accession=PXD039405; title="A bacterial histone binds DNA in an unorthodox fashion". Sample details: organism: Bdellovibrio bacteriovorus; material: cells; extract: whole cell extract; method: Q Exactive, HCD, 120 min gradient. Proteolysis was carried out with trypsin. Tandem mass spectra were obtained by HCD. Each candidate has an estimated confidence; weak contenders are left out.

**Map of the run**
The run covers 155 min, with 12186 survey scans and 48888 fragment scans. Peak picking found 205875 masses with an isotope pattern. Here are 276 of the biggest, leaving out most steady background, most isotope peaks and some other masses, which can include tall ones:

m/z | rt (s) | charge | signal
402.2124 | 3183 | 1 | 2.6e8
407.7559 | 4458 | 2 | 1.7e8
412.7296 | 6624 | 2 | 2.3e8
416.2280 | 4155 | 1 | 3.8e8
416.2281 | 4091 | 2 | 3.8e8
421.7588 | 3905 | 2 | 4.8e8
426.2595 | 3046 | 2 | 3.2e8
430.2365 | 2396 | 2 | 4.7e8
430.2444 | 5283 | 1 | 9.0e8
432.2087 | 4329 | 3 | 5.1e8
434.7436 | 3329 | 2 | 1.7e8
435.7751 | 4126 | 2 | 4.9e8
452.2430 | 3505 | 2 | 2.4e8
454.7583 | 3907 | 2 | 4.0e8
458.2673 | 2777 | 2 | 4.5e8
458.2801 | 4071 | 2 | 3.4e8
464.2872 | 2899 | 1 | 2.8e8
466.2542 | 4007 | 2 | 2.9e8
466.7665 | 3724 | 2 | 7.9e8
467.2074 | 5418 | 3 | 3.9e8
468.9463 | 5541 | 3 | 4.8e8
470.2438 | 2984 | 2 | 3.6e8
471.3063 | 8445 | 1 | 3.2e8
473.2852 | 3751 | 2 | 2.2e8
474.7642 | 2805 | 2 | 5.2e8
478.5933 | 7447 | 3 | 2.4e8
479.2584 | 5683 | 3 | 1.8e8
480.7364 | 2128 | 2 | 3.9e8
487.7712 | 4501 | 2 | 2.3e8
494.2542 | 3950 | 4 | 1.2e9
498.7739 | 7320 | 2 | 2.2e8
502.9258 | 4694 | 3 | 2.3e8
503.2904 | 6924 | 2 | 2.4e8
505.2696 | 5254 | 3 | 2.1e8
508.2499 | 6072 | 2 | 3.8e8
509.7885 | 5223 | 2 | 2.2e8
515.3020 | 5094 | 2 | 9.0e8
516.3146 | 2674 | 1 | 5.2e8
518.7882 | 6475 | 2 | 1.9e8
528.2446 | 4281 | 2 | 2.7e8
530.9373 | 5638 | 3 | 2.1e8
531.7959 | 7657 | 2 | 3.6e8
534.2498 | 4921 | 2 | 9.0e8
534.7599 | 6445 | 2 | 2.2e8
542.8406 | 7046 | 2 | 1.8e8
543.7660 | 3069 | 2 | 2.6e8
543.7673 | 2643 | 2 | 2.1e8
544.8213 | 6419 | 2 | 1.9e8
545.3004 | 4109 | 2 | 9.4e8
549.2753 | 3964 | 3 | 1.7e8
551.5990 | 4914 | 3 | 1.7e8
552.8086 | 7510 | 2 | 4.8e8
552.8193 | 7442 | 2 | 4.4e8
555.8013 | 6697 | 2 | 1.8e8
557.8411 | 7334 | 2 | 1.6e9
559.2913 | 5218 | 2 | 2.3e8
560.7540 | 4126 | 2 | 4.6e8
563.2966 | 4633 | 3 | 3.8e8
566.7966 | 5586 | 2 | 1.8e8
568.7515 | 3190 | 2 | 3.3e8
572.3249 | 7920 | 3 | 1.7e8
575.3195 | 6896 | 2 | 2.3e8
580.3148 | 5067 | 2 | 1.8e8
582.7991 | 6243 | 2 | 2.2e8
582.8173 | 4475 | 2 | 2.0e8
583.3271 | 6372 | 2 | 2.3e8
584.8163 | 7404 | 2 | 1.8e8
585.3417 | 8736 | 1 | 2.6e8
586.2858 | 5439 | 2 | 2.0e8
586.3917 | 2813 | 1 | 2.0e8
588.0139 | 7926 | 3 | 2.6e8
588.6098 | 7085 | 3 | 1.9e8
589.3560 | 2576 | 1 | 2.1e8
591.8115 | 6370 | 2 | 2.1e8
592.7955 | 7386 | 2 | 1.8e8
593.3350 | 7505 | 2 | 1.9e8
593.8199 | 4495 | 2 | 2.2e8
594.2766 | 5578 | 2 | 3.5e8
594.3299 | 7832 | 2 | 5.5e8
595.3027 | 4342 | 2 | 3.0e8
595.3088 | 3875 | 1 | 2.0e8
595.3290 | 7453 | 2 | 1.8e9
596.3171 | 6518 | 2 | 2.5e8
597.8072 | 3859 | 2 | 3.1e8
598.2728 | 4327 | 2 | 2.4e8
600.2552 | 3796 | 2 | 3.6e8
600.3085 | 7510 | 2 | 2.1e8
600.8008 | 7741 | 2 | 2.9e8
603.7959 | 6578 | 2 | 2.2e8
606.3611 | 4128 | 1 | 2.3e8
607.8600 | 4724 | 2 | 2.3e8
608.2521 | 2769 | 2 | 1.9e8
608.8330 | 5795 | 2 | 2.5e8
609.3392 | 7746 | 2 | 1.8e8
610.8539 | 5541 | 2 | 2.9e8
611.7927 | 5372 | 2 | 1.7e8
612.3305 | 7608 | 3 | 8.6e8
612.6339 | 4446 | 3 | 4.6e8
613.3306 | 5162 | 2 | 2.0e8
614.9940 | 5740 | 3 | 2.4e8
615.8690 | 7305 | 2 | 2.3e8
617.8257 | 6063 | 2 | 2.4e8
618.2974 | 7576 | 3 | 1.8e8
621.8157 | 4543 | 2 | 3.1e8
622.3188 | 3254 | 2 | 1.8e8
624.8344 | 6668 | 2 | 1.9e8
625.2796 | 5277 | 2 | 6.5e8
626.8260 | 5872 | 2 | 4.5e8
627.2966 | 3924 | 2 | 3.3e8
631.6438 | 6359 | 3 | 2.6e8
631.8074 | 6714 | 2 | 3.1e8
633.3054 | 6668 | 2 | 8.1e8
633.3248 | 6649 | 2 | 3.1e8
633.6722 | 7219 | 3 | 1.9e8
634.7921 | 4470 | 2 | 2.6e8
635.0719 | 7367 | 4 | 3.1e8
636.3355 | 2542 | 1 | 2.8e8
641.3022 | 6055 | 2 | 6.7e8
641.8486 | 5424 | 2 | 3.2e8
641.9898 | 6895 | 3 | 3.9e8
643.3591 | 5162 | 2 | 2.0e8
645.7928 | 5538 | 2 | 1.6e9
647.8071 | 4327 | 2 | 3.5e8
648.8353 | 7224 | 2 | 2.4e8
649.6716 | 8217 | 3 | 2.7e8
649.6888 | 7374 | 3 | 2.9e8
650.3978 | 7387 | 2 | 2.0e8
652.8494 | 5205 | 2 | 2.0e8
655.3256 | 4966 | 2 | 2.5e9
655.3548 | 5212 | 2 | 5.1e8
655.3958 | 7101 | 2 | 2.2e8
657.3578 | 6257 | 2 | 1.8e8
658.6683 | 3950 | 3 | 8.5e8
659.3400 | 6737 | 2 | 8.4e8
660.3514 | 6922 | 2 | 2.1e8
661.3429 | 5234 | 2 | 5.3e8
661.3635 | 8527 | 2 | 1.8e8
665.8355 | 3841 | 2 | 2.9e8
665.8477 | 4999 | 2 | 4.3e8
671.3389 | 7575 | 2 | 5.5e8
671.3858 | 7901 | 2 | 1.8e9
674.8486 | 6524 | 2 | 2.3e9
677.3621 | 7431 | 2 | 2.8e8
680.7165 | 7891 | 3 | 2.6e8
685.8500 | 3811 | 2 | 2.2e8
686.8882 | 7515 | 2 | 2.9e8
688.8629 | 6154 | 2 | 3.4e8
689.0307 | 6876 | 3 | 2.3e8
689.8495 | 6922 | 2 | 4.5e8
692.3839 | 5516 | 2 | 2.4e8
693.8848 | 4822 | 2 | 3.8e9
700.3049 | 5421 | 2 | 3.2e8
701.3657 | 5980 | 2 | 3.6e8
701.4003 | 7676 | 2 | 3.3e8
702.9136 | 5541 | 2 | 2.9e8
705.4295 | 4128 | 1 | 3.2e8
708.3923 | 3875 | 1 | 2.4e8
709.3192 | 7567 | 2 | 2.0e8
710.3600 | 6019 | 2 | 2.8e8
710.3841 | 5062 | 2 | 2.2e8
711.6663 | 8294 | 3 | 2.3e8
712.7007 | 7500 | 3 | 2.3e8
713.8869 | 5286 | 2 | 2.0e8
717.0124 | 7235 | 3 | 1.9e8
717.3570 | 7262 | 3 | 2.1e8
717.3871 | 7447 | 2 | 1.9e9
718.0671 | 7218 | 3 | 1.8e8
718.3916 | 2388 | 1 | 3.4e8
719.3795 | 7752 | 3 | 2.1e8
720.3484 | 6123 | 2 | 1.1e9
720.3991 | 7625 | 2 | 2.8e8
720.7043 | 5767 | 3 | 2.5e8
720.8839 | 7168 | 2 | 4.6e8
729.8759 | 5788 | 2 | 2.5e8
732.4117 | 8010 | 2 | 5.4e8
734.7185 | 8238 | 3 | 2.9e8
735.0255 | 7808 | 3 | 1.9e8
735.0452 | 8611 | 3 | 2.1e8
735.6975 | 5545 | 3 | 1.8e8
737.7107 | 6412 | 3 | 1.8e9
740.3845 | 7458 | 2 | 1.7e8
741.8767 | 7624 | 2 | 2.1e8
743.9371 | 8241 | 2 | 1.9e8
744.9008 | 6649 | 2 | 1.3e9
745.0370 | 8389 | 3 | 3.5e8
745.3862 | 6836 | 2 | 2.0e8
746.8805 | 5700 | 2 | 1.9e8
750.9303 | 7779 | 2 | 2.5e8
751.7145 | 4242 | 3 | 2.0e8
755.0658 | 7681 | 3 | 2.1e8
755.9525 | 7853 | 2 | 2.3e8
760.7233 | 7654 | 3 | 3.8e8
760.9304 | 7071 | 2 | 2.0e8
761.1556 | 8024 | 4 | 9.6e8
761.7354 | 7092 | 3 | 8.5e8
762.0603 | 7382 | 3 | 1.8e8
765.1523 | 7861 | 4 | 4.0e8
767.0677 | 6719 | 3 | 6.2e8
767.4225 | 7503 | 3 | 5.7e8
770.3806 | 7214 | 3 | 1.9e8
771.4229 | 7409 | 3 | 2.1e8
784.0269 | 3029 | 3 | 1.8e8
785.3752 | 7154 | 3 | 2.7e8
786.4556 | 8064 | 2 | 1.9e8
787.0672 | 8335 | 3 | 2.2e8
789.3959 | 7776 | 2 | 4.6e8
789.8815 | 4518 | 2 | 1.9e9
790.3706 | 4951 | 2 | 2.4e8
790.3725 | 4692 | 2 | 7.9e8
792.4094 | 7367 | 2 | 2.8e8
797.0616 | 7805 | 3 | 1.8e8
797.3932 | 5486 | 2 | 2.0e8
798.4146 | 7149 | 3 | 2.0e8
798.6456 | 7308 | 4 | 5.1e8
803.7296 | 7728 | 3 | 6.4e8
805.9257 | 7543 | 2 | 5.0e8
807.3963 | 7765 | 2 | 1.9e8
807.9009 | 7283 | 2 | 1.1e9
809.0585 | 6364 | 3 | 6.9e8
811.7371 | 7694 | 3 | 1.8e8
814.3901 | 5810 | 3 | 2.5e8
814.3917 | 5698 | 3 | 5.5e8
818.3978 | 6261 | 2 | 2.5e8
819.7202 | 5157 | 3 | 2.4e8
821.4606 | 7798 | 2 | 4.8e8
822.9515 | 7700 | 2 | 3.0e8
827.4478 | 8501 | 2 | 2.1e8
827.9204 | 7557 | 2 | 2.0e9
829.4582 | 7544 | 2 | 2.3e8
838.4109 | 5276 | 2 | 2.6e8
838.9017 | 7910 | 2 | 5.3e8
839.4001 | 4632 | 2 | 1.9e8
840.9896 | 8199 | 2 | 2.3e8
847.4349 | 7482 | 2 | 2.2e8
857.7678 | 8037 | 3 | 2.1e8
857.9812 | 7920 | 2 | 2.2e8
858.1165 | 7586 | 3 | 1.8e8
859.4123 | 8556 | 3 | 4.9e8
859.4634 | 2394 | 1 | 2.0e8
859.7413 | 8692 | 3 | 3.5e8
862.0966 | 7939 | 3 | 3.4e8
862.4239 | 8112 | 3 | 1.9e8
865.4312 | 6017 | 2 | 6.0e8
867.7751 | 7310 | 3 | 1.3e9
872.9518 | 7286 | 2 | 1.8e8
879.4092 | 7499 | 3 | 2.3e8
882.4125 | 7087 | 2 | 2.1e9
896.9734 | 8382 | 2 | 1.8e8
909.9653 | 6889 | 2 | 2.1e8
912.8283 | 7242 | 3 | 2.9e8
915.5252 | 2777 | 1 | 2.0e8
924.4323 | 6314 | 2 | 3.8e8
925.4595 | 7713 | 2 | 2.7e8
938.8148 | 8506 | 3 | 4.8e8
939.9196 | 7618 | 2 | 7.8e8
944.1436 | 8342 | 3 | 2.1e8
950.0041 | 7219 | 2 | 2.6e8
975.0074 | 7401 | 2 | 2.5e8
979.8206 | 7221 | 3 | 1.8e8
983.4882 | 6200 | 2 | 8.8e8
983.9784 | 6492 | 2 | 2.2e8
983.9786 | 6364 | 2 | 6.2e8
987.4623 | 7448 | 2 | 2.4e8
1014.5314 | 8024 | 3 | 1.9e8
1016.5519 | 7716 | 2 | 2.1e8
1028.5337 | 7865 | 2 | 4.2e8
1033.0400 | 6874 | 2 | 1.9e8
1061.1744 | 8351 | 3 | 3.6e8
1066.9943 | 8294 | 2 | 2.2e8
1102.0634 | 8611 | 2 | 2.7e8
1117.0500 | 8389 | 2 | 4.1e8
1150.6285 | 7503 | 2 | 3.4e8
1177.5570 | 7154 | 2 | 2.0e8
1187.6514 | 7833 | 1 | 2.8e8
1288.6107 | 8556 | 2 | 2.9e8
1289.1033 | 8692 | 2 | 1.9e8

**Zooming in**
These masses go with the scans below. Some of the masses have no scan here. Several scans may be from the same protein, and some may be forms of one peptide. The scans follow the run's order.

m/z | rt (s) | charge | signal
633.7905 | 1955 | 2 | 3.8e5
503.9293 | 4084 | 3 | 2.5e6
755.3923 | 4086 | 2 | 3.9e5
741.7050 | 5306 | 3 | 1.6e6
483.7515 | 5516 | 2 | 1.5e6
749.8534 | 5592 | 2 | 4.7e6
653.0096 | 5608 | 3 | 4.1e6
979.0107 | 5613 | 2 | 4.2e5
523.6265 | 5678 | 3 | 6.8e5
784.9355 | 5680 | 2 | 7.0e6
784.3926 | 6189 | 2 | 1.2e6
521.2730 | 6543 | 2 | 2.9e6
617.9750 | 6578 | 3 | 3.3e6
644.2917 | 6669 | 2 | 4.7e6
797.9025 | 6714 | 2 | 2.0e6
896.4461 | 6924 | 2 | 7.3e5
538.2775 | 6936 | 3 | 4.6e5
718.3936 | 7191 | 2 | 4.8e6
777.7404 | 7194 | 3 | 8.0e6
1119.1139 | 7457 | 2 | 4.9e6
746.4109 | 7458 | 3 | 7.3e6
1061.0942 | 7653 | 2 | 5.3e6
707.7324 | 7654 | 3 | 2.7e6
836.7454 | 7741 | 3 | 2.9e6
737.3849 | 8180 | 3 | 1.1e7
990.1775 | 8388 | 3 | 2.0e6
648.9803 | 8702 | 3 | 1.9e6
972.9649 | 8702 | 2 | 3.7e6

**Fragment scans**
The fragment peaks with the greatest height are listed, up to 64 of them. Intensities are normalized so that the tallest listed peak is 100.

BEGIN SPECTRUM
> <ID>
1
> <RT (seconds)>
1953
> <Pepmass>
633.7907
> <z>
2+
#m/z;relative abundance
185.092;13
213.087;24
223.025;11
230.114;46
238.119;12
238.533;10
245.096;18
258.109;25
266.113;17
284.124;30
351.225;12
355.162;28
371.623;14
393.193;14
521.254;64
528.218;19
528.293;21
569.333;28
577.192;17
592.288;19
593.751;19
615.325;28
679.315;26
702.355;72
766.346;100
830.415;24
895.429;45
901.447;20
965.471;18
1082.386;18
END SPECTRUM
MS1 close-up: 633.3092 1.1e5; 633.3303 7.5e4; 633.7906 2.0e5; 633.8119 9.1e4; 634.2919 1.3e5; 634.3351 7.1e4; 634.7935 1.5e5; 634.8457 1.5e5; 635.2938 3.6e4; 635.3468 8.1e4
ID: ETAAQSSAGAAM[Oxidation]R [0.90]
Assigned peaks: y3 = 393.19; y5 = 521.25; y6 = 592.29; y7 = 679.32; y8 = 766.35; y6-CH4SO = 528.29; y7-CH4SO = 615.33; y8-CH4SO = 702.36; y9-CH4SO = 830.42; y10-CH4SO = 901.45; b2-H2O = 213.09; b3-H2O = 284.12; b4-H2O = 355.16

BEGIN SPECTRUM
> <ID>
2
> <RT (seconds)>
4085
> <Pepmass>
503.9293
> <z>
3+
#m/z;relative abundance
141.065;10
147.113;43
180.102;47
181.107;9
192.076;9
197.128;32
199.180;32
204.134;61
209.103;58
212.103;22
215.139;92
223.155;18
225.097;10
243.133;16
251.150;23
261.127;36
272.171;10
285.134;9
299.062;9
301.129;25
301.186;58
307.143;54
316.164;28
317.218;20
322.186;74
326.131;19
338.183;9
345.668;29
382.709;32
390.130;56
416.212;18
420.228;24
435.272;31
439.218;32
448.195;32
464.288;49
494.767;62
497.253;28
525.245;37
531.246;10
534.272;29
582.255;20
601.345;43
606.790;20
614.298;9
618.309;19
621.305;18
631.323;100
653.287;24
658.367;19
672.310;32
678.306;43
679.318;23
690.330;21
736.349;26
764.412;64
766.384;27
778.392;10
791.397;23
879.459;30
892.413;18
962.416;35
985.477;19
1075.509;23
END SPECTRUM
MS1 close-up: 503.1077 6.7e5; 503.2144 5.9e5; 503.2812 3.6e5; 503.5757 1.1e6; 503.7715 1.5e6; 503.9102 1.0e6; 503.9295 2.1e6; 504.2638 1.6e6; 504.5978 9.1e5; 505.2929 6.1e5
ID: ILAHISEDPNLC[Carbamidomethyl]K [0.99]
Assigned peaks: y1 = 147.11; y2 = 307.14; y3 = 420.23; y4 = 534.27; y5 = 631.32; y5^2 = 316.16; y8 = 962.42; y9 = 1075.51; y10^2 = 606.79; b4 = 435.27; b8 = 879.46; y5-NH3 = 614.30; y12-NH3^2 = 690.33; a2 = 199.18; int LAH = 322.19; int HIS = 338.18
Probable second peptide in the scan: ADSHLGHLFDDGPK [z=3] - y3 = 301.19; y4 = 416.21; y6 = 678.31; y7 = 791.40; y9 = 985.48

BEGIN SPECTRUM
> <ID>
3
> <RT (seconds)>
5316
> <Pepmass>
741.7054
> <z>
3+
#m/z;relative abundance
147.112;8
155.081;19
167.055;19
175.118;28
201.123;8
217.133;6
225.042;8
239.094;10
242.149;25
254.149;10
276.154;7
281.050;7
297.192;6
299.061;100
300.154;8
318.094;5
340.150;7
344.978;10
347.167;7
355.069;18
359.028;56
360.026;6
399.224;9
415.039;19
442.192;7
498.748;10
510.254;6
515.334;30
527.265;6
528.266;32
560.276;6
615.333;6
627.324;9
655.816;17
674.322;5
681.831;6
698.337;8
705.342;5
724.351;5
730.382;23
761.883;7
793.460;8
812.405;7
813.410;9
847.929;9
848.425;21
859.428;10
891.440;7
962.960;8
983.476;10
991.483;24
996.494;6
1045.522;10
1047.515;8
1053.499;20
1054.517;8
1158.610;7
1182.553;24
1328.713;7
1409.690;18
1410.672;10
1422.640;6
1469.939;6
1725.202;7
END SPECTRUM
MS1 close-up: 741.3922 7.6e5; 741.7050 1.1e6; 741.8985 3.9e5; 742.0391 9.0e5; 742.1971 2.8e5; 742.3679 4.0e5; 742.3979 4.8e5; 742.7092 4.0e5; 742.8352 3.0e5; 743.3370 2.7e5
ID: IQGTEATINLEGHEGLNVGDR [0.99]
Assigned peaks: y1 = 175.12; y3 = 347.17; y5 = 560.28; y7 = 730.38; y8 = 859.43; y9 = 996.49; y9^2 = 498.75; y10 = 1053.50; y10^2 = 527.27; y11 = 1182.55; y13 = 1409.69; y13^2 = 705.34; y14^2 = 761.88; y15^2 = 812.41; y16^2 = 847.93; y18^2 = 962.96; y19^2 = 991.48; b2 = 242.15; b13-NH3^2 = 674.32; int LEG = 300.15

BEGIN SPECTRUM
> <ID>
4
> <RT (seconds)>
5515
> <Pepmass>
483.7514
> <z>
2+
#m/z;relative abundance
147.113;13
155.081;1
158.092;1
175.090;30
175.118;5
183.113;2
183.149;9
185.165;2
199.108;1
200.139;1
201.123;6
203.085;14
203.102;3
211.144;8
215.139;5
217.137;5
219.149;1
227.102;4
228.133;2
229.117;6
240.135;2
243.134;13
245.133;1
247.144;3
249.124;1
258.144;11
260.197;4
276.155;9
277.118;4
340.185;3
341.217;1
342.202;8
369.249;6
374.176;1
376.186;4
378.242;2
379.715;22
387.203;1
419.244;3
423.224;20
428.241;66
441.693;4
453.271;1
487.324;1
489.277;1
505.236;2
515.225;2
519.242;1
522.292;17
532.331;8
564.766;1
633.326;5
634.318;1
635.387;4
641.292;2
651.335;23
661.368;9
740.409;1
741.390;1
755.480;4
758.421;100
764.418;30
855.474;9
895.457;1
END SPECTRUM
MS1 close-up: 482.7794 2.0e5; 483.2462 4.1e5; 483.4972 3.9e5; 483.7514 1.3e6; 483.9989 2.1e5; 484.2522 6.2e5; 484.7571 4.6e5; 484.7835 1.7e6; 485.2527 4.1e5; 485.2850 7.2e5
ID: AMIEVFEK [0.99]
Assigned peaks: y1 = 147.11; y2 = 276.16; y3 = 423.22; y4 = 522.29; y5 = 651.34; y6 = 764.42; y7 = 895.46; b2 = 203.09; y2-H2O = 258.14; y5-H2O = 633.33; a2 = 175.09; int IEV = 342.20; int MIE = 374.18; int EVF = 376.19

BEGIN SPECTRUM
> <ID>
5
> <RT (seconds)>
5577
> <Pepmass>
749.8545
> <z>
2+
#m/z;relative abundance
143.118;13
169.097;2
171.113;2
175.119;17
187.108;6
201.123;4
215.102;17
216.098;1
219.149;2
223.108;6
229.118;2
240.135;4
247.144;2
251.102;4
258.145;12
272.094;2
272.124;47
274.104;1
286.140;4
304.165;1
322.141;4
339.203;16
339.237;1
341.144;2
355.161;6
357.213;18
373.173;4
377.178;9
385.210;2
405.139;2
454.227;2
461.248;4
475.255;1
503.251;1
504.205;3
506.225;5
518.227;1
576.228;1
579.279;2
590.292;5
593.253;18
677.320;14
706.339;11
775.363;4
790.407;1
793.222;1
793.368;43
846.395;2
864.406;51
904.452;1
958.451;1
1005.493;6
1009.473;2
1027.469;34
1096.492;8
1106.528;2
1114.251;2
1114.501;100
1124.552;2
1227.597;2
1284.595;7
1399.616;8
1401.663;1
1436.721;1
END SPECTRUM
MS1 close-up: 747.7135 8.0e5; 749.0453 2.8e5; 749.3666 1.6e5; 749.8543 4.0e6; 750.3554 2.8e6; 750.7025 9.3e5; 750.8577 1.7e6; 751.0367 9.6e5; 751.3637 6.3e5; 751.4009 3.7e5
ID: VDGISYASLSESDR [0.99]
Assigned peaks: y1 = 175.12; y3 = 377.18; y4 = 506.23; y5 = 593.25; y8 = 864.41; y9 = 1027.47; y10 = 1114.50; y12 = 1284.60; b2 = 215.10; b3 = 272.12; b4 = 385.21; b7 = 706.34; b8 = 793.37; y5-NH3 = 576.23; y8-H2O = 846.40; y10-H2O = 1096.49; b5-H2O = 454.23; b8-H2O = 775.36; a2 = 187.11; a4 = 357.21; int GI-CO = 143.12; int GI = 171.11; int IS = 201.12; int SY-CO = 223.11; int GIS-H2O = 240.14; int SY = 251.10; int GIS = 258.15; int DGI = 286.14; int SYA = 322.14; int DGIS = 373.17

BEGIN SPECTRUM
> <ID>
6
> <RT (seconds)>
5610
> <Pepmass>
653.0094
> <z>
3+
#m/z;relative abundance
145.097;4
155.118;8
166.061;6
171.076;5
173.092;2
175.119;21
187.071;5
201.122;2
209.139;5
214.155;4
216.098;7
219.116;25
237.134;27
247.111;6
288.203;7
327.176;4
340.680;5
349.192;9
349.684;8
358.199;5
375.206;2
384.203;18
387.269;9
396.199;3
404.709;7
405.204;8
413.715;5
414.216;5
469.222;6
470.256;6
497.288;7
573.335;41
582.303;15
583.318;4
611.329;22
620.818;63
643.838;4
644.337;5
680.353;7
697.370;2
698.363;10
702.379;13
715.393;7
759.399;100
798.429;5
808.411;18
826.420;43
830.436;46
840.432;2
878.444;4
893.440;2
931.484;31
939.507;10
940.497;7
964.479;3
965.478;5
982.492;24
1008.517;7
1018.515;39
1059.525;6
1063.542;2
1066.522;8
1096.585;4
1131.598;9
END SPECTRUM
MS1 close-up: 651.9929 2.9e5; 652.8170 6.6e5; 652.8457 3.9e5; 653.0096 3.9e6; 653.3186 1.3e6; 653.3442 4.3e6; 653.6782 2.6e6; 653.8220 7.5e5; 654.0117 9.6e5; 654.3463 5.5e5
ID: VHFLNSQLSTAGEGEVLR [0.99]
Assigned peaks: y1 = 175.12; y2 = 288.20; y3 = 387.27; y5 = 573.34; y6 = 702.38; y7 = 759.40; y8 = 830.44; y9 = 931.48; y10 = 1018.52; y11 = 1131.60; b2 = 237.13; b3 = 384.20; b4 = 497.29; b5 = 611.33; b6 = 698.36; b6^2 = 349.68; b7 = 826.42; b7^2 = 413.72; b8 = 939.51; b8^2 = 470.26; b6-H2O = 680.35; b6-H2O^2 = 340.68; b7-H2O = 808.41; b7-H2O^2 = 404.71; b7-NH3^2 = 405.20; b9-H2O = 1008.52; a2 = 209.14; a7 = 798.43; int TA-CO = 145.10; int TA = 173.09; int GE = 187.07; int LS = 201.12; int SQ = 216.10; b7^2 13C = 414.22

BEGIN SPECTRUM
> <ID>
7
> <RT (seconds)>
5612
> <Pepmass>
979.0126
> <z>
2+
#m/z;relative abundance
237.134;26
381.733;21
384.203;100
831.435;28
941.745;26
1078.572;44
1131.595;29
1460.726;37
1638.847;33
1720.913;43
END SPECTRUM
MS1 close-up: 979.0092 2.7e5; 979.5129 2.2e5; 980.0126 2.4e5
Same neutral mass as scan 6, at another charge and at about the same time. Shared peaks include that scan's b2, b3 and y11.
ID: VHFLNSQLSTAGEGEVLR [0.60]
Assigned peaks: y11 = 1131.60; y14 = 1460.73; y16 = 1720.91; b2 = 237.13; b3 = 384.20

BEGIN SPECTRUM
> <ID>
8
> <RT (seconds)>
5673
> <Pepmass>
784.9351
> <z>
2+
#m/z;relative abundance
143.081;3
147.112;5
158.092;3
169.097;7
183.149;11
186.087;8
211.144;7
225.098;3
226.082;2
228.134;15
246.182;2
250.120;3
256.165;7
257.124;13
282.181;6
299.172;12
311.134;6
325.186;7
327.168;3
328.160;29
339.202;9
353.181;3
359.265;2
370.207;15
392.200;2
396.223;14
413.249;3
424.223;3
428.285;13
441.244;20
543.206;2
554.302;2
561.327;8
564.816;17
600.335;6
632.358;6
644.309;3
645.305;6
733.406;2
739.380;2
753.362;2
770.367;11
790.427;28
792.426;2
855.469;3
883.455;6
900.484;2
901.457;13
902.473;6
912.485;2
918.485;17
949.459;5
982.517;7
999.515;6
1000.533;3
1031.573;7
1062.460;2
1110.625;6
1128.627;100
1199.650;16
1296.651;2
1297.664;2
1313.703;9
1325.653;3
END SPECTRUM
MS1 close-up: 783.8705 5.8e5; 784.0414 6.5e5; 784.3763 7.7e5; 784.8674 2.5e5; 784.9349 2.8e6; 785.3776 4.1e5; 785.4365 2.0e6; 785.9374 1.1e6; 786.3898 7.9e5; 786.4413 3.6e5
ID: AAINAPIQGTASDLVK [0.99]
Assigned peaks: y1 = 147.11; y2 = 246.18; y3 = 359.27; y5 = 561.33; y6 = 632.36; y7 = 733.41; y8 = 790.43; y9 = 918.49; y10 = 1031.57; y11 = 1128.63; y11^2 = 564.82; y12 = 1199.65; y12^2 = 600.34; y13 = 1313.70; b2 = 143.08; b3 = 256.17; b4 = 370.21; b5 = 441.24; y9-H2O = 900.48; y9-NH3 = 901.46; y11-H2O = 1110.63; b4-NH3 = 353.18; b5-NH3 = 424.22; a5 = 413.25; int NA-CO = 158.09; int AP = 169.10; int PI-CO = 183.15; int NA = 186.09; int PI = 211.14; int IN = 228.13; int API = 282.18; int AIN = 299.17; int PIQ = 339.20; int INAP = 396.22

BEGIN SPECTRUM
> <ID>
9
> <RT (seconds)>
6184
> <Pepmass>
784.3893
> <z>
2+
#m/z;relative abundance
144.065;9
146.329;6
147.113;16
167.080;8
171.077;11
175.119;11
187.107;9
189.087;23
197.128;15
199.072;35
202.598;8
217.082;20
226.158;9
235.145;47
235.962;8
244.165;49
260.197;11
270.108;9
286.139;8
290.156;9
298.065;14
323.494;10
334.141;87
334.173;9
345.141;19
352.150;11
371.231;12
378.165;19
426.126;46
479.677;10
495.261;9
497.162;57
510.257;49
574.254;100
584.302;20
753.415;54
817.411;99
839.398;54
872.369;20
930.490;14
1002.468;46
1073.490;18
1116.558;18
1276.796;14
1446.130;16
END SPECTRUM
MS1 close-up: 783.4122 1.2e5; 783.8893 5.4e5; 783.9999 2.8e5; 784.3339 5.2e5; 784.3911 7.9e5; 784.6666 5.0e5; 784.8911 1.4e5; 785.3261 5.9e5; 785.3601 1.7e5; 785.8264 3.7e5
ID: STYVDALPTM[Oxidation]IDPK selected as M+1 [0.99]
Assigned peaks: y1 = 147.11; y2 = 244.17; y7 = 817.41; y8 = 930.49; y10 = 1116.56; b2 = 189.09; b3 = 352.15; y7-CH4SO = 753.42; b2-H2O = 171.08; b3-H2O = 334.14; int VDA = 286.14; int YVD = 378.17; int PTM[Oxidation]ID = 574.25

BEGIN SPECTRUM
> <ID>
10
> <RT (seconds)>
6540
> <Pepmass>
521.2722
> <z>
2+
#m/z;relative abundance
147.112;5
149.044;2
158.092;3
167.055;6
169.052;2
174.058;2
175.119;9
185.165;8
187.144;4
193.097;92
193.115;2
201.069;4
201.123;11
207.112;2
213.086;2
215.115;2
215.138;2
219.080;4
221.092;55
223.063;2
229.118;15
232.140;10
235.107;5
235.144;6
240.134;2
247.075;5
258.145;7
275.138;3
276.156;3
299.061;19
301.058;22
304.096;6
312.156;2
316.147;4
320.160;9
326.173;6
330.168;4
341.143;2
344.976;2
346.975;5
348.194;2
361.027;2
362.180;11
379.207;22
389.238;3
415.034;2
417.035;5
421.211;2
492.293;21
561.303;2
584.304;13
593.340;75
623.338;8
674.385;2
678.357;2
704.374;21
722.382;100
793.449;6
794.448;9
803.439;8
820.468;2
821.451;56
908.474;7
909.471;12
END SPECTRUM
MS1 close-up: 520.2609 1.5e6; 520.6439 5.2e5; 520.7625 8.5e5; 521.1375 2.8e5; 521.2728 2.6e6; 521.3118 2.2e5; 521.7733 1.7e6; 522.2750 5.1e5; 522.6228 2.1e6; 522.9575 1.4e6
ID: GYVETLFGR [0.99]
Assigned peaks: y1 = 175.12; y2 = 232.14; y3 = 379.21; y4 = 492.29; y5 = 593.34; y6 = 722.38; y7 = 821.45; b2 = 221.09; b3 = 320.16; y1-NH3 = 158.09; y2-NH3 = 215.12; y3-NH3 = 362.18; y6-H2O = 704.37; y7-H2O = 803.44; a2 = 193.10; int TL-CO = 187.14; int VE-CO = 201.12; int TL = 215.14; int VE = 229.12; int VET-H2O = 312.16; int VET = 330.17

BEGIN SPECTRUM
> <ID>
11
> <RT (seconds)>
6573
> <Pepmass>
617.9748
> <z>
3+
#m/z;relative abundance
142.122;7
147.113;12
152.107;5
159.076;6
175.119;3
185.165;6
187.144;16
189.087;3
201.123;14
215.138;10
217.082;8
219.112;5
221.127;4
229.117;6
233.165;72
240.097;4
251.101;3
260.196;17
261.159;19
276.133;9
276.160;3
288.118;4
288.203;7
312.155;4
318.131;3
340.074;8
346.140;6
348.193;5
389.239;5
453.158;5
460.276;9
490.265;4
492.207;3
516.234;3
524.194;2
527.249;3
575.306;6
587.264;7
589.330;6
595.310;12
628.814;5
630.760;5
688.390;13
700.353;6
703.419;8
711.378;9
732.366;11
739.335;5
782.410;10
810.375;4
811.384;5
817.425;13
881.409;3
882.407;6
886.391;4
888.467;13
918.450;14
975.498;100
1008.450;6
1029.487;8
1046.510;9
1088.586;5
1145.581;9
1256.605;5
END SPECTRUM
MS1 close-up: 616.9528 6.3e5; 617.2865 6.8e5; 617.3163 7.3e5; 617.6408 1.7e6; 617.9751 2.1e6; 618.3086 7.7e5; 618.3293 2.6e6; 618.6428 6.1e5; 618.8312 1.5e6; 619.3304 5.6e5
ID: LTDTFQVQWHGYDLK selected as M+1 [0.99]
Assigned peaks: y1 = 147.11; y2 = 260.20; y5 = 595.31; y6 = 732.37; y7 = 918.45; y8 = 1046.51; y9 = 1145.58; b2 = 215.14; b10 = 1256.61; b10^2 = 628.81; y8-NH3 = 1029.49; y13-NH3^2 = 810.38; b3-H2O = 312.16; a2 = 187.14; int TDT = 318.13; int DTFQ = 492.21

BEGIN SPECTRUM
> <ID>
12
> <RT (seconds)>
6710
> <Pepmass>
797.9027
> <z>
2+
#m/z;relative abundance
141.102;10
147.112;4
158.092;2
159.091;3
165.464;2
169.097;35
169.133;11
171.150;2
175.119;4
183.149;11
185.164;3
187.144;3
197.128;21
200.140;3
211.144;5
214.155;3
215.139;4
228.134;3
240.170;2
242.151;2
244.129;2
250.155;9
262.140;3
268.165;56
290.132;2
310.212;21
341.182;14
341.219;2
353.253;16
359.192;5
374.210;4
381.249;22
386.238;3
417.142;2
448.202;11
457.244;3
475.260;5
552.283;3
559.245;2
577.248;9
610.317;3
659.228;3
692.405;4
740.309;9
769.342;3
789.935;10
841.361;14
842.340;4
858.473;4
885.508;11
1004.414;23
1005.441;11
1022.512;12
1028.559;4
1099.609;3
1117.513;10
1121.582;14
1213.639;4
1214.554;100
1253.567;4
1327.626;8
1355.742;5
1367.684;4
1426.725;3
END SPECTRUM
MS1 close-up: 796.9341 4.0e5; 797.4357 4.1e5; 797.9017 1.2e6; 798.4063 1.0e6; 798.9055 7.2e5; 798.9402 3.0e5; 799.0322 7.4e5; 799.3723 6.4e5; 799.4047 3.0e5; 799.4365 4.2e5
ID: APVLPIYTYEGEDK [0.99]
Assigned peaks: y1 = 147.11; y2 = 262.14; y4 = 448.20; y5 = 577.25; y6 = 740.31; y7 = 841.36; y8 = 1004.41; y9 = 1117.51; y9^2 = 559.25; y10 = 1214.55; y11 = 1327.63; y12 = 1426.73; b2 = 169.10; b3 = 268.17; b4 = 381.25; y2-H2O = 244.13; b3-H2O = 250.16; a2 = 141.10; a3 = 240.17; a4 = 353.25; int PV-CO = 169.13; int LP-CO = 183.15; int PV = 197.13; int LP = 211.14; int PVL = 310.21; int PIY = 374.21

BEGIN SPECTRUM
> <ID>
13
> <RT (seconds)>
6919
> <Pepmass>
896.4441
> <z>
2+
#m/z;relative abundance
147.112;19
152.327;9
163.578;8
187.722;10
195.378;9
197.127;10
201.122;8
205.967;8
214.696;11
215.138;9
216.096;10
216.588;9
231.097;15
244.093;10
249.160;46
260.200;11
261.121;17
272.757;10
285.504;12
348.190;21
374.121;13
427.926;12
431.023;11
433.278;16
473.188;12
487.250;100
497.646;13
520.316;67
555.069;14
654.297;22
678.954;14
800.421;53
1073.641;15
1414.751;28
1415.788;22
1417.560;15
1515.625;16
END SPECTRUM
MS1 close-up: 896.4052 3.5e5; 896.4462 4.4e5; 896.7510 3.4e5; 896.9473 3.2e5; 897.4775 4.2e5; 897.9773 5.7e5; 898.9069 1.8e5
ID: TEM[Oxidation]PDELAQQIPYIK [0.80]
Assigned peaks: y1 = 147.11; y2 = 260.20; y4 = 520.32; y9 = 1073.64; y12 = 1414.75; b2 = 231.10

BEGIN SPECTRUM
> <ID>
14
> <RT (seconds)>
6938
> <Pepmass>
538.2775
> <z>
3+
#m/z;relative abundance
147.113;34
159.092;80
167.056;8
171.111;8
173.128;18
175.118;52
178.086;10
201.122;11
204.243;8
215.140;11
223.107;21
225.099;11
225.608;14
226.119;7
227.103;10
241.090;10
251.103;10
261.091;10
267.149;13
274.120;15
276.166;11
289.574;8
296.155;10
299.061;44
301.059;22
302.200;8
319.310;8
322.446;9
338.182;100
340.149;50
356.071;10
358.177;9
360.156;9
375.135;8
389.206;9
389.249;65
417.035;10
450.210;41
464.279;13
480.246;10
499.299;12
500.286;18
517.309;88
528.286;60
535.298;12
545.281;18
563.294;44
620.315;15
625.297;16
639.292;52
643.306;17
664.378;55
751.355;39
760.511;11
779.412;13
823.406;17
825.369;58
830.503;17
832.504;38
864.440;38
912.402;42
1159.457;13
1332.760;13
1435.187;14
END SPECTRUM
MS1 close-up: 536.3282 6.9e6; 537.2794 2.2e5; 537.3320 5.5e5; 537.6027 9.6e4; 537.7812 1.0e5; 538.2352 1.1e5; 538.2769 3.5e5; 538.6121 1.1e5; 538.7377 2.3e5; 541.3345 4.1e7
ID: HSPQLVSIMENVMK [0.99]
Assigned peaks: y1 = 147.11; y5 = 620.32; y6 = 751.36; y7 = 864.44; b2 = 225.10; b4 = 450.21; b4^2 = 225.61; b5 = 563.29; b5-H2O = 545.28; a5 = 535.30

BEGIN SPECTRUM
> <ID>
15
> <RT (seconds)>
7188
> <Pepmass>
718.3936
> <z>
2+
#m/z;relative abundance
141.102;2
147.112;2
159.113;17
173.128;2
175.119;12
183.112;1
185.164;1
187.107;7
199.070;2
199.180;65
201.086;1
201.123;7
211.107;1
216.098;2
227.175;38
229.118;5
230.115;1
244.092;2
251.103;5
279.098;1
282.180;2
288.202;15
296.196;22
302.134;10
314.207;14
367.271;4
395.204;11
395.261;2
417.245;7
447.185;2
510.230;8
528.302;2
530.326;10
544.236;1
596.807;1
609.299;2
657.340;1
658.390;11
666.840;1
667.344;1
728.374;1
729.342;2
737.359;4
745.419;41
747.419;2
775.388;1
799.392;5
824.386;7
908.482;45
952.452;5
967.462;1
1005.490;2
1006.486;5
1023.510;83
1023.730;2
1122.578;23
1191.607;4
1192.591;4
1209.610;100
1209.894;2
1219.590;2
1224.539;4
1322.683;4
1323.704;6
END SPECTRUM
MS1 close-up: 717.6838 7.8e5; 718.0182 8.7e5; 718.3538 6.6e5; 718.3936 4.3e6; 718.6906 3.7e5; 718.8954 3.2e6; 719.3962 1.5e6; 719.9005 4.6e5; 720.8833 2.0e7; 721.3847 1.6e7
ID: LLSVDYSQIELR [0.99]
Assigned peaks: y1 = 175.12; y2 = 288.20; y3 = 417.25; y4 = 530.33; y5 = 658.39; y6 = 745.42; y7 = 908.48; y8 = 1023.51; y9 = 1122.58; y10 = 1209.61; y11 = 1322.68; b2 = 227.18; b3 = 314.21; b5 = 528.30; y8-H2O = 1005.49; y8-NH3 = 1006.49; y10-H2O = 1191.61; y10-NH3 = 1192.59; b3-H2O = 296.20; b4-H2O = 395.26; a2 = 199.18; int SV-CO = 159.11; int LS-CO = 173.13; int LS-H2O = 183.11; int SV = 187.11; int LS = 201.12; int SQ = 216.10; int YS = 251.10; int DY = 279.10; int SVD = 302.13

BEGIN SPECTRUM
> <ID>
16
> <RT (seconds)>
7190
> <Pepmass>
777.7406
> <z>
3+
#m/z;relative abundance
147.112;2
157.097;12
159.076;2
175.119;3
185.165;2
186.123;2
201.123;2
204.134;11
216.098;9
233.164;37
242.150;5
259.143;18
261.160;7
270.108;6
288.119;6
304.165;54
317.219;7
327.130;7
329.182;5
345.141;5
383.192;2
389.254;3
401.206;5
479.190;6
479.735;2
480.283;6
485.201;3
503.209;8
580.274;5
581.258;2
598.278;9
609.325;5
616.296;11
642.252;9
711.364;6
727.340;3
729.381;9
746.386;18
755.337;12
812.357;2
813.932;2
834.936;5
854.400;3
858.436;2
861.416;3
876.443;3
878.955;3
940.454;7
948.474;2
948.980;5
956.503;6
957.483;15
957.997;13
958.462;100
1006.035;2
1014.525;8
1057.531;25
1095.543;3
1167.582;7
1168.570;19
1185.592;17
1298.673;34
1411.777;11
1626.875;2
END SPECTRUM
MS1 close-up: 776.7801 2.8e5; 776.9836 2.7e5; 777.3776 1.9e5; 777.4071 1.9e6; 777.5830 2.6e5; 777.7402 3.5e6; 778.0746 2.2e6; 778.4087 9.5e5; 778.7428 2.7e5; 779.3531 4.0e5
ID: GVFIGTESQIIQVPDHEYLGK selected as M+1 [0.99]
Assigned peaks: y1 = 147.11; y2 = 204.13; y3 = 317.22; y4 = 480.28; y5 = 609.33; y6 = 746.39; y7 = 861.42; y8 = 958.46; y8^2 = 479.74; y9 = 1057.53; y10 = 1185.59; y11 = 1298.67; y14^2 = 813.93; y17^2 = 957.48; b2 = 157.10; b3 = 304.17; y2-H2O = 186.12; y8-H2O = 940.45; y10-H2O = 1167.58; y10-NH3 = 1168.57; y17-H2O^2 = 948.47; y17-NH3^2 = 948.98; b10-H2O = 1014.53; int GT = 159.08; int SQ = 216.10; int FI-CO = 233.16; int QI = 242.15; int FI = 261.16; int GTE-H2O = 270.11; int GTE = 288.12; int ESQ-H2O = 327.13; int SQI = 329.18; int ESQ = 345.14; int IGTE = 401.21; int PDHE = 479.19; int PDHEY = 642.25; int PDHEYL = 755.34

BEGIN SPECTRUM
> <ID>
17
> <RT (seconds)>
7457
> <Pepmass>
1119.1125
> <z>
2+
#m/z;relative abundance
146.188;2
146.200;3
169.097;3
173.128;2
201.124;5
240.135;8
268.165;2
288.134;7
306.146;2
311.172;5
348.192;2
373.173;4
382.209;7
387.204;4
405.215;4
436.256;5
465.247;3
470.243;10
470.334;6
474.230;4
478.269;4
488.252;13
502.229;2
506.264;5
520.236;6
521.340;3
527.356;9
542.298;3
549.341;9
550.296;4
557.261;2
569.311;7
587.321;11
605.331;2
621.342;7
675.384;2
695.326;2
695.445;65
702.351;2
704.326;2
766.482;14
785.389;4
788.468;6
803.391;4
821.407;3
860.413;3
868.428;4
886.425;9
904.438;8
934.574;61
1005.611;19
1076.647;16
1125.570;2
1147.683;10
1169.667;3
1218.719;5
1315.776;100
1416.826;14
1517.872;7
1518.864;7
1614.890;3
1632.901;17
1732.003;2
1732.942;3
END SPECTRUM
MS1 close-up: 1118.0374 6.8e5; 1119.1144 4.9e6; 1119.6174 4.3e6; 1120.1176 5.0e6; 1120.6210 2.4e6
ID: SLFGTVDTTPAAAAPAAPAGPLIK [0.99]
Assigned peaks: y4 = 470.33; y5 = 527.36; y7 = 695.45; y8 = 766.48; y10 = 934.57; y11 = 1005.61; y12 = 1076.65; y13 = 1147.68; y14 = 1218.72; y15 = 1315.78; y16 = 1416.83; y17 = 1517.87; y18 = 1632.90; b2 = 201.12; b3 = 348.19; b4 = 405.22; b5 = 506.26; b6 = 605.33; b8 = 821.41; y18-H2O = 1614.89; b4-H2O = 387.20; b5-H2O = 488.25; b6-H2O = 587.32; b7-H2O = 702.35; b8-H2O = 803.39; b9-H2O = 904.44; a2 = 173.13; a5 = 478.27; int PA = 169.10; int PAA = 240.14; int GPL = 268.17; int FGT-H2O = 288.13; int FGT = 306.15; int PAAA = 311.17; int GTVD = 373.17; int PAAAA = 382.21; int PAGPL = 436.26; int PAAPAG = 465.25; int PAGPLI = 549.34; y17 13C = 1518.86

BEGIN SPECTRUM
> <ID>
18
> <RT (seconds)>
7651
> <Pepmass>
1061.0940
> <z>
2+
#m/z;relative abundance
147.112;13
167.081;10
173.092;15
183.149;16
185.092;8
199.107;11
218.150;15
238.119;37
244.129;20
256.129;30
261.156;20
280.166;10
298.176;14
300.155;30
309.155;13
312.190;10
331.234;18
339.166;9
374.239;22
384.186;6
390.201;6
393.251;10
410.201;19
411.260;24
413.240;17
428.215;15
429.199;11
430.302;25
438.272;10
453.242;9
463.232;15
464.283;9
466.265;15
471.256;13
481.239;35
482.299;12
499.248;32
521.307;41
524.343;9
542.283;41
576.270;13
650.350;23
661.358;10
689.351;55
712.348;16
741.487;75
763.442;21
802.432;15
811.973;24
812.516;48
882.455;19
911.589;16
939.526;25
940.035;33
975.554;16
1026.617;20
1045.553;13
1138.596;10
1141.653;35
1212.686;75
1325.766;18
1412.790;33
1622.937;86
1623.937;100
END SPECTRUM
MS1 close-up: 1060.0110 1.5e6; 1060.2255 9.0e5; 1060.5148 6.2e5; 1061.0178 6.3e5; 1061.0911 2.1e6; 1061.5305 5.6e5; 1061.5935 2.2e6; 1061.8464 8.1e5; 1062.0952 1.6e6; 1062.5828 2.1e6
ID: TAAPSAPLSIADDVAPTIVIAK [0.99]
Assigned peaks: y1 = 147.11; y2 = 218.15; y3 = 331.23; y4 = 430.30; y7 = 741.49; y8 = 812.52; y9 = 911.59; y10 = 1026.62; y11 = 1141.65; y12 = 1212.69; y13 = 1325.77; y14 = 1412.79; y15^2 = 763.44; y16 = 1622.94; y16^2 = 811.97; y19^2 = 939.53; b2 = 173.09; b3 = 244.13; b5 = 428.22; b6 = 499.25; b5-H2O = 410.20; b6-H2O = 481.24; a6 = 471.26; int PS-H2O = 167.08; int PS = 185.09; int PT = 199.11; int APS-H2O = 238.12; int APS = 256.13; int PLS-H2O = 280.17; int PLS = 298.18; int IAD = 300.16; int PTI = 312.19; int PLSI = 411.26; int PSAPL = 466.27; int PLSIA = 482.30; int PTIVI = 524.34; y19^2 13C = 940.04; y16 13C = 1623.94

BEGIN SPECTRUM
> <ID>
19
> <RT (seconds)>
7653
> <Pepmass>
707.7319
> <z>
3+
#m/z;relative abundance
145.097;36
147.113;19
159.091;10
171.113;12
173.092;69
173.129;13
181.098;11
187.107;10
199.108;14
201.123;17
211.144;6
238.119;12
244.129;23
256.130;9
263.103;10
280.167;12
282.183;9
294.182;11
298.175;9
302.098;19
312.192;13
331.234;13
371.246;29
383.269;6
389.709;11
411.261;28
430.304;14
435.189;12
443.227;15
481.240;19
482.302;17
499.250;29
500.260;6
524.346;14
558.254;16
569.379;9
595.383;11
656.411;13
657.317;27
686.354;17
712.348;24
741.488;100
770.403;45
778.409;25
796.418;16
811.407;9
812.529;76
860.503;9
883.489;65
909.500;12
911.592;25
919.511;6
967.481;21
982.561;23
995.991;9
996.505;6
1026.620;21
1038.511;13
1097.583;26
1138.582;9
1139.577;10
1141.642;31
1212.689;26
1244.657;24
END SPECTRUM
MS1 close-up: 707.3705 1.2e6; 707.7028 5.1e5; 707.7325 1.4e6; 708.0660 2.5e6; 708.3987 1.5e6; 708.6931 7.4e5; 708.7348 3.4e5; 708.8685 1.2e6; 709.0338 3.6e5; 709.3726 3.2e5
Same neutral mass as scan 18, at another charge and at about the same time. The peaks in common include that scan's y3, y4, y7, y8, y9, y10, y11 and y12.
ID: TAAPSAPLSIADDVAPTIVIAK [0.99]
Assigned peaks: y1 = 147.11; y3 = 331.23; y4 = 430.30; y7 = 741.49; y7^2 = 371.25; y8 = 812.53; y9 = 911.59; y10 = 1026.62; y11 = 1141.64; y12 = 1212.69; b2 = 173.09; b3 = 244.13; b6 = 499.25; b9 = 796.42; b10 = 909.50; y2-NH3 = 201.12; b6-H2O = 481.24; b9-H2O = 778.41; a2 = 145.10; int VA = 171.11; int PT-H2O = 181.10; int PT = 199.11; int PL = 211.14; int APS-H2O = 238.12; int APS = 256.13; int PLS-H2O = 280.17; int APL = 282.18; int PTI-H2O = 294.18; int PLS = 298.18; int ADD = 302.10; int PTI = 312.19; int PLSI = 411.26; int PTIVI = 524.35; int PTIVIA = 595.38

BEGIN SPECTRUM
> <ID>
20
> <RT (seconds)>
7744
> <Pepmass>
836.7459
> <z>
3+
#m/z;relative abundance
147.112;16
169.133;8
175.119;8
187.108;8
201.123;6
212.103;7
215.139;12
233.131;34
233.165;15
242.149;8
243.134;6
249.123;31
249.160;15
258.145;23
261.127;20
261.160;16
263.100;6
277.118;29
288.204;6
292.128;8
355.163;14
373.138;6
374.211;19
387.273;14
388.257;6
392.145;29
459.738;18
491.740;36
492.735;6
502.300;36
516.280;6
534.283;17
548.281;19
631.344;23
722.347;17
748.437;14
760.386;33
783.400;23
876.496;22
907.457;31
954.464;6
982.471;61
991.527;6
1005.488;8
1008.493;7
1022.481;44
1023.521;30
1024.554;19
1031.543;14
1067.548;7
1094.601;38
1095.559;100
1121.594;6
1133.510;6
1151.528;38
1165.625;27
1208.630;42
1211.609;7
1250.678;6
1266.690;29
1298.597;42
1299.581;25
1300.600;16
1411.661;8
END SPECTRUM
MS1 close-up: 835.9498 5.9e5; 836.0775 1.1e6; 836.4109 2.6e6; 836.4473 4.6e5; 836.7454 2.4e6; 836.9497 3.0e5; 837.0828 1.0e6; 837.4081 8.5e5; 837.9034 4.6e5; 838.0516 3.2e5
ID: M[Oxidation]LLQVHDELIFEDFEENLQK selected as M+2 [0.99]
Assigned peaks: y1 = 147.11; y3 = 388.26; y4 = 502.30; y5 = 631.34; y6 = 760.39; y7 = 907.46; y8 = 1022.48; y9 = 1151.53; y10 = 1298.60; y11 = 1411.66; b2 = 261.13; b3 = 374.21; b8 = 982.47; b8^2 = 491.74; b9 = 1095.56; b9^2 = 548.28; b10 = 1208.63; y2-NH3 = 258.15; y9-H2O = 1133.51; a2 = 233.13; int EL-CO = 215.14; int IF-CO = 233.17; int LQ = 242.15; int EL = 243.13; int FE-CO = 249.12; int IF = 261.16; int FE = 277.12; int EEN = 373.14; int FED = 392.15

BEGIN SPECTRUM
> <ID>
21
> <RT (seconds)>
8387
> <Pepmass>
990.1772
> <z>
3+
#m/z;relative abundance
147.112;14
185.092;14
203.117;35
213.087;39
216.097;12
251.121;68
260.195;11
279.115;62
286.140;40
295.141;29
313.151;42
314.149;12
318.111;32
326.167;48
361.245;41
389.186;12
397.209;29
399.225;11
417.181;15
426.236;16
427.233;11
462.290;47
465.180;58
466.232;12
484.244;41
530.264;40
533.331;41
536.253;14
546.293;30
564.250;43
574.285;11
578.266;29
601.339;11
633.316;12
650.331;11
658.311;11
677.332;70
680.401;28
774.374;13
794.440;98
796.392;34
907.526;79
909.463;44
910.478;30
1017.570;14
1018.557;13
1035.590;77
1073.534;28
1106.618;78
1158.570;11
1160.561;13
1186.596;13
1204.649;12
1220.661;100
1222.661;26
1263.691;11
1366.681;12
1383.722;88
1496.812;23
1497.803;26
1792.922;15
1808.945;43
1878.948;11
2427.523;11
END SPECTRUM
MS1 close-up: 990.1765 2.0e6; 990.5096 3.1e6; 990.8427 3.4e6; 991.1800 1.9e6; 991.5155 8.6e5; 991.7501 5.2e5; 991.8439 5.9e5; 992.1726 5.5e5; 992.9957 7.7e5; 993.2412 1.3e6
ID: FMADVLPDLASPSQLYNAQLNFATTLK [0.99]
Assigned peaks: y1 = 147.11; y2 = 260.20; y3 = 361.25; y4 = 462.29; y5 = 533.33; y6 = 680.40; y7 = 794.44; y8 = 907.53; y9 = 1035.59; y10 = 1106.62; y11 = 1220.66; y12 = 1383.72; y13 = 1496.81; y16 = 1808.95; b2 = 279.12; b4 = 465.18; b5 = 564.25; b6 = 677.33; b7 = 774.37; b10 = 1073.53; b11 = 1160.56; y9-H2O = 1017.57; y9-NH3 = 1018.56; y12-NH3 = 1366.68; y17-NH3 = 1878.95; a2 = 251.12; a5 = 536.25; int SP = 185.09; int PD = 213.09; int SQ = 216.10; int ADV = 286.14; int PSQ-H2O = 295.14; int PSQ = 313.15; int MAD = 318.11; int PDLA = 397.21; int ADVL = 399.23; int MADV = 417.18; int PSQL = 426.24; int NAQL = 427.23; y13 13C = 1497.80

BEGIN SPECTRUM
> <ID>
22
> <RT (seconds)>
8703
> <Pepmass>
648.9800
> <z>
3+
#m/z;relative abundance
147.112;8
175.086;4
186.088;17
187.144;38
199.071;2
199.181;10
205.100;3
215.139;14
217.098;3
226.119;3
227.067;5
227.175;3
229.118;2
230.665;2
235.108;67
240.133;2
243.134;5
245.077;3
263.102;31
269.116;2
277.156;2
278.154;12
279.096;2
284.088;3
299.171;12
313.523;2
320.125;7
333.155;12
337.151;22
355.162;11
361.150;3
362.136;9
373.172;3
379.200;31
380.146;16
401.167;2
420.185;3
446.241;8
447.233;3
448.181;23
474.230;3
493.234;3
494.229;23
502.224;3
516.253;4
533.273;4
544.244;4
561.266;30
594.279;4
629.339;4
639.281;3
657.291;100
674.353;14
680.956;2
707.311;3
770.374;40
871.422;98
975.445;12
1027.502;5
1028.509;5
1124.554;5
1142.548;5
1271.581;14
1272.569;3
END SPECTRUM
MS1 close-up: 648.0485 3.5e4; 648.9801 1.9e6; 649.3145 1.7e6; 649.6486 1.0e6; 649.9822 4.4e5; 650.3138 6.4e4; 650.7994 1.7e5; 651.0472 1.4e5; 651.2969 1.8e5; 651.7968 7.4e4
ID: DFGQLIEDGVTLYDTMK [0.99]
Assigned peaks: y1 = 147.11; y2 = 278.15; y3 = 379.20; y4 = 494.23; y5 = 657.29; y6 = 770.37; y7 = 871.42; y9 = 1027.50; y10 = 1142.55; y11 = 1271.58; b2 = 263.10; b3 = 320.13; b4 = 448.18; b5 = 561.27; b6 = 674.35; b9 = 975.45; y5-H2O = 639.28; b5-NH3 = 544.24; a2 = 235.11; a4 = 420.19; a5 = 533.27; int GQ = 186.09; int TL-CO = 187.14; int LI-CO = 199.18; int TL = 215.14; int ED-H2O = 227.07; int LI = 227.18; int IE = 243.13; int ED = 245.08; int LY = 277.16; int YD = 279.10; int GQL = 299.17; int FGQ = 333.16; int YDT-H2O = 362.14; int DGVT = 373.17; int YDT = 380.15; int EDGV = 401.17; int FGQL = 446.24; y9 13C = 1028.51

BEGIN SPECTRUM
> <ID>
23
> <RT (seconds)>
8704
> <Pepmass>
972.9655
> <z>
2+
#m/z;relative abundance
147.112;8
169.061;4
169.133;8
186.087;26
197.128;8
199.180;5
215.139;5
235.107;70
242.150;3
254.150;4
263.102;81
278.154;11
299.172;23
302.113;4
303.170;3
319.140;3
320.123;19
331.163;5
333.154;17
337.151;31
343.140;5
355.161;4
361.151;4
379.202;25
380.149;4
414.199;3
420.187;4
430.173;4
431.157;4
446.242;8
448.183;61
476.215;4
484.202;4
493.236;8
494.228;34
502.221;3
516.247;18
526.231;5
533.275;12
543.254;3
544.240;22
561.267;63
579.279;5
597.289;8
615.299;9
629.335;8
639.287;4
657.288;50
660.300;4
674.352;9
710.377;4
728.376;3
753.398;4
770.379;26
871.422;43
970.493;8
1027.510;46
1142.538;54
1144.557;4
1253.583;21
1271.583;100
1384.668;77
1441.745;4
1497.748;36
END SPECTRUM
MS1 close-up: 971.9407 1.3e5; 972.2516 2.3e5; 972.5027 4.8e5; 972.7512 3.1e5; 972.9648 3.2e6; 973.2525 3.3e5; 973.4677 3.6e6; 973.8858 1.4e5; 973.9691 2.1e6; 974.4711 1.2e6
Same neutral mass as scan 22, in a different charge state and at about the same time. Shared peaks include that scan's y3, y4, y5, y6, y7, y9, y10 and y11.
ID: DFGQLIEDGVTLYDTMK [0.99]
Assigned peaks: y1 = 147.11; y2 = 278.15; y3 = 379.20; y4 = 494.23; y5 = 657.29; y6 = 770.38; y7 = 871.42; y8 = 970.49; y9 = 1027.51; y10 = 1142.54; y11 = 1271.58; y12 = 1384.67; y13 = 1497.75; b2 = 263.10; b3 = 320.12; b4 = 448.18; b5 = 561.27; b6 = 674.35; y4-H2O = 476.22; y5-H2O = 639.29; y11-H2O = 1253.58; b3-H2O = 302.11; b4-H2O = 430.17; b4-NH3 = 431.16; b5-H2O = 543.25; b5-NH3 = 544.24; a2 = 235.11; a4 = 420.19; a5 = 533.28; int GQ = 186.09; int TL-H2O = 197.13; int TL = 215.14; int QL = 242.15; int GQL = 299.17; int FGQ = 333.15; int YDT = 380.15; int FGQL = 446.24

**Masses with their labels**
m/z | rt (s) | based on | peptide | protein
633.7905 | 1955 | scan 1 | ETAAQSSAGAAM[Oxidation]R | Uncharacterized protein (Q6MP98)
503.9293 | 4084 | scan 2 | ILAHISEDPNLC[Carbamidomethyl]K | polA
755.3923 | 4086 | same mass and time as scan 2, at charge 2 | ILAHISEDPNLC[Carbamidomethyl]K | polA
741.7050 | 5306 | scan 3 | IQGTEATINLEGHEGLNVGDR | Uncharacterized protein (Q6MP98)
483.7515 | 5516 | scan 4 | AMIEVFEK | polA
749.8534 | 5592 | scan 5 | VDGISYASLSESDR | Uncharacterized protein (Q6MP98)
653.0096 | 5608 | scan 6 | VHFLNSQLSTAGEGEVLR | Uncharacterized protein (Q6MP98)
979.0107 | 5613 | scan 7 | VHFLNSQLSTAGEGEVLR (uncertain) | Uncharacterized protein (Q6MP98), if the peptide is right
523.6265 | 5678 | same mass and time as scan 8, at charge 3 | AAINAPIQGTASDLVK | polA
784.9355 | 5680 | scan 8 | AAINAPIQGTASDLVK | polA
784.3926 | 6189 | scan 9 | STYVDALPTM[Oxidation]IDPK selected as M+1 | polA
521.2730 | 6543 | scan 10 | GYVETLFGR | polA
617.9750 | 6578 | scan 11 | LTDTFQVQWHGYDLK selected as M+1 | polA
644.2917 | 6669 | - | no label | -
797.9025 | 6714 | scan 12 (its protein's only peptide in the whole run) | APVLPIYTYEGEDK | msbB (rests on one peptide)
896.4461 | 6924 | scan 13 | TEM[Oxidation]PDELAQQIPYIK (uncertain) | polA, if the peptide is right
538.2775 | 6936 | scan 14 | HSPQLVSIMENVMK | polA
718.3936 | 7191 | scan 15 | LLSVDYSQIELR | polA
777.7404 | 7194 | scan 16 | GVFIGTESQIIQVPDHEYLGK selected as M+1 | polA
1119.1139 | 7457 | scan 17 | SLFGTVDTTPAAAAPAAPAGPLIK | polA
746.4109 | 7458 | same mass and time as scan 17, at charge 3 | SLFGTVDTTPAAAAPAAPAGPLIK | polA
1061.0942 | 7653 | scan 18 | TAAPSAPLSIADDVAPTIVIAK | polA
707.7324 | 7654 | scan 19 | TAAPSAPLSIADDVAPTIVIAK | polA
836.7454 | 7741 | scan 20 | M[Oxidation]LLQVHDELIFEDFEENLQK selected as M+2 | polA
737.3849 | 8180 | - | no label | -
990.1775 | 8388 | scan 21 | FMADVLPDLASPSQLYNAQLNFATTLK | polA
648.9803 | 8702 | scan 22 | DFGQLIEDGVTLYDTMK | polA
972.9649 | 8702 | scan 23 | DFGQLIEDGVTLYDTMK | polA

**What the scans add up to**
- Scans 1, 3, 5 and 6: 4 peptides of Uncharacterized protein (Bd0962, Q6MP98). These scans cover residues 23-61 and 96-122 of its 266 residues. Scan 7 may belong here too.
- Scans 2, 4, 8, 9, 10, 11, 14, 15, 16, 17, 18, 19, 20, 21, 22 and 23: 14 peptides of DNA polymerase I (polA, Q6MPP6). These scans cover residues 135-151, 279-324, 357-392, 431-457, 578-591, 641-665, 753-761, 782-797, 799-806 and 811-844 of its 863 residues. Scan 13 may belong here too.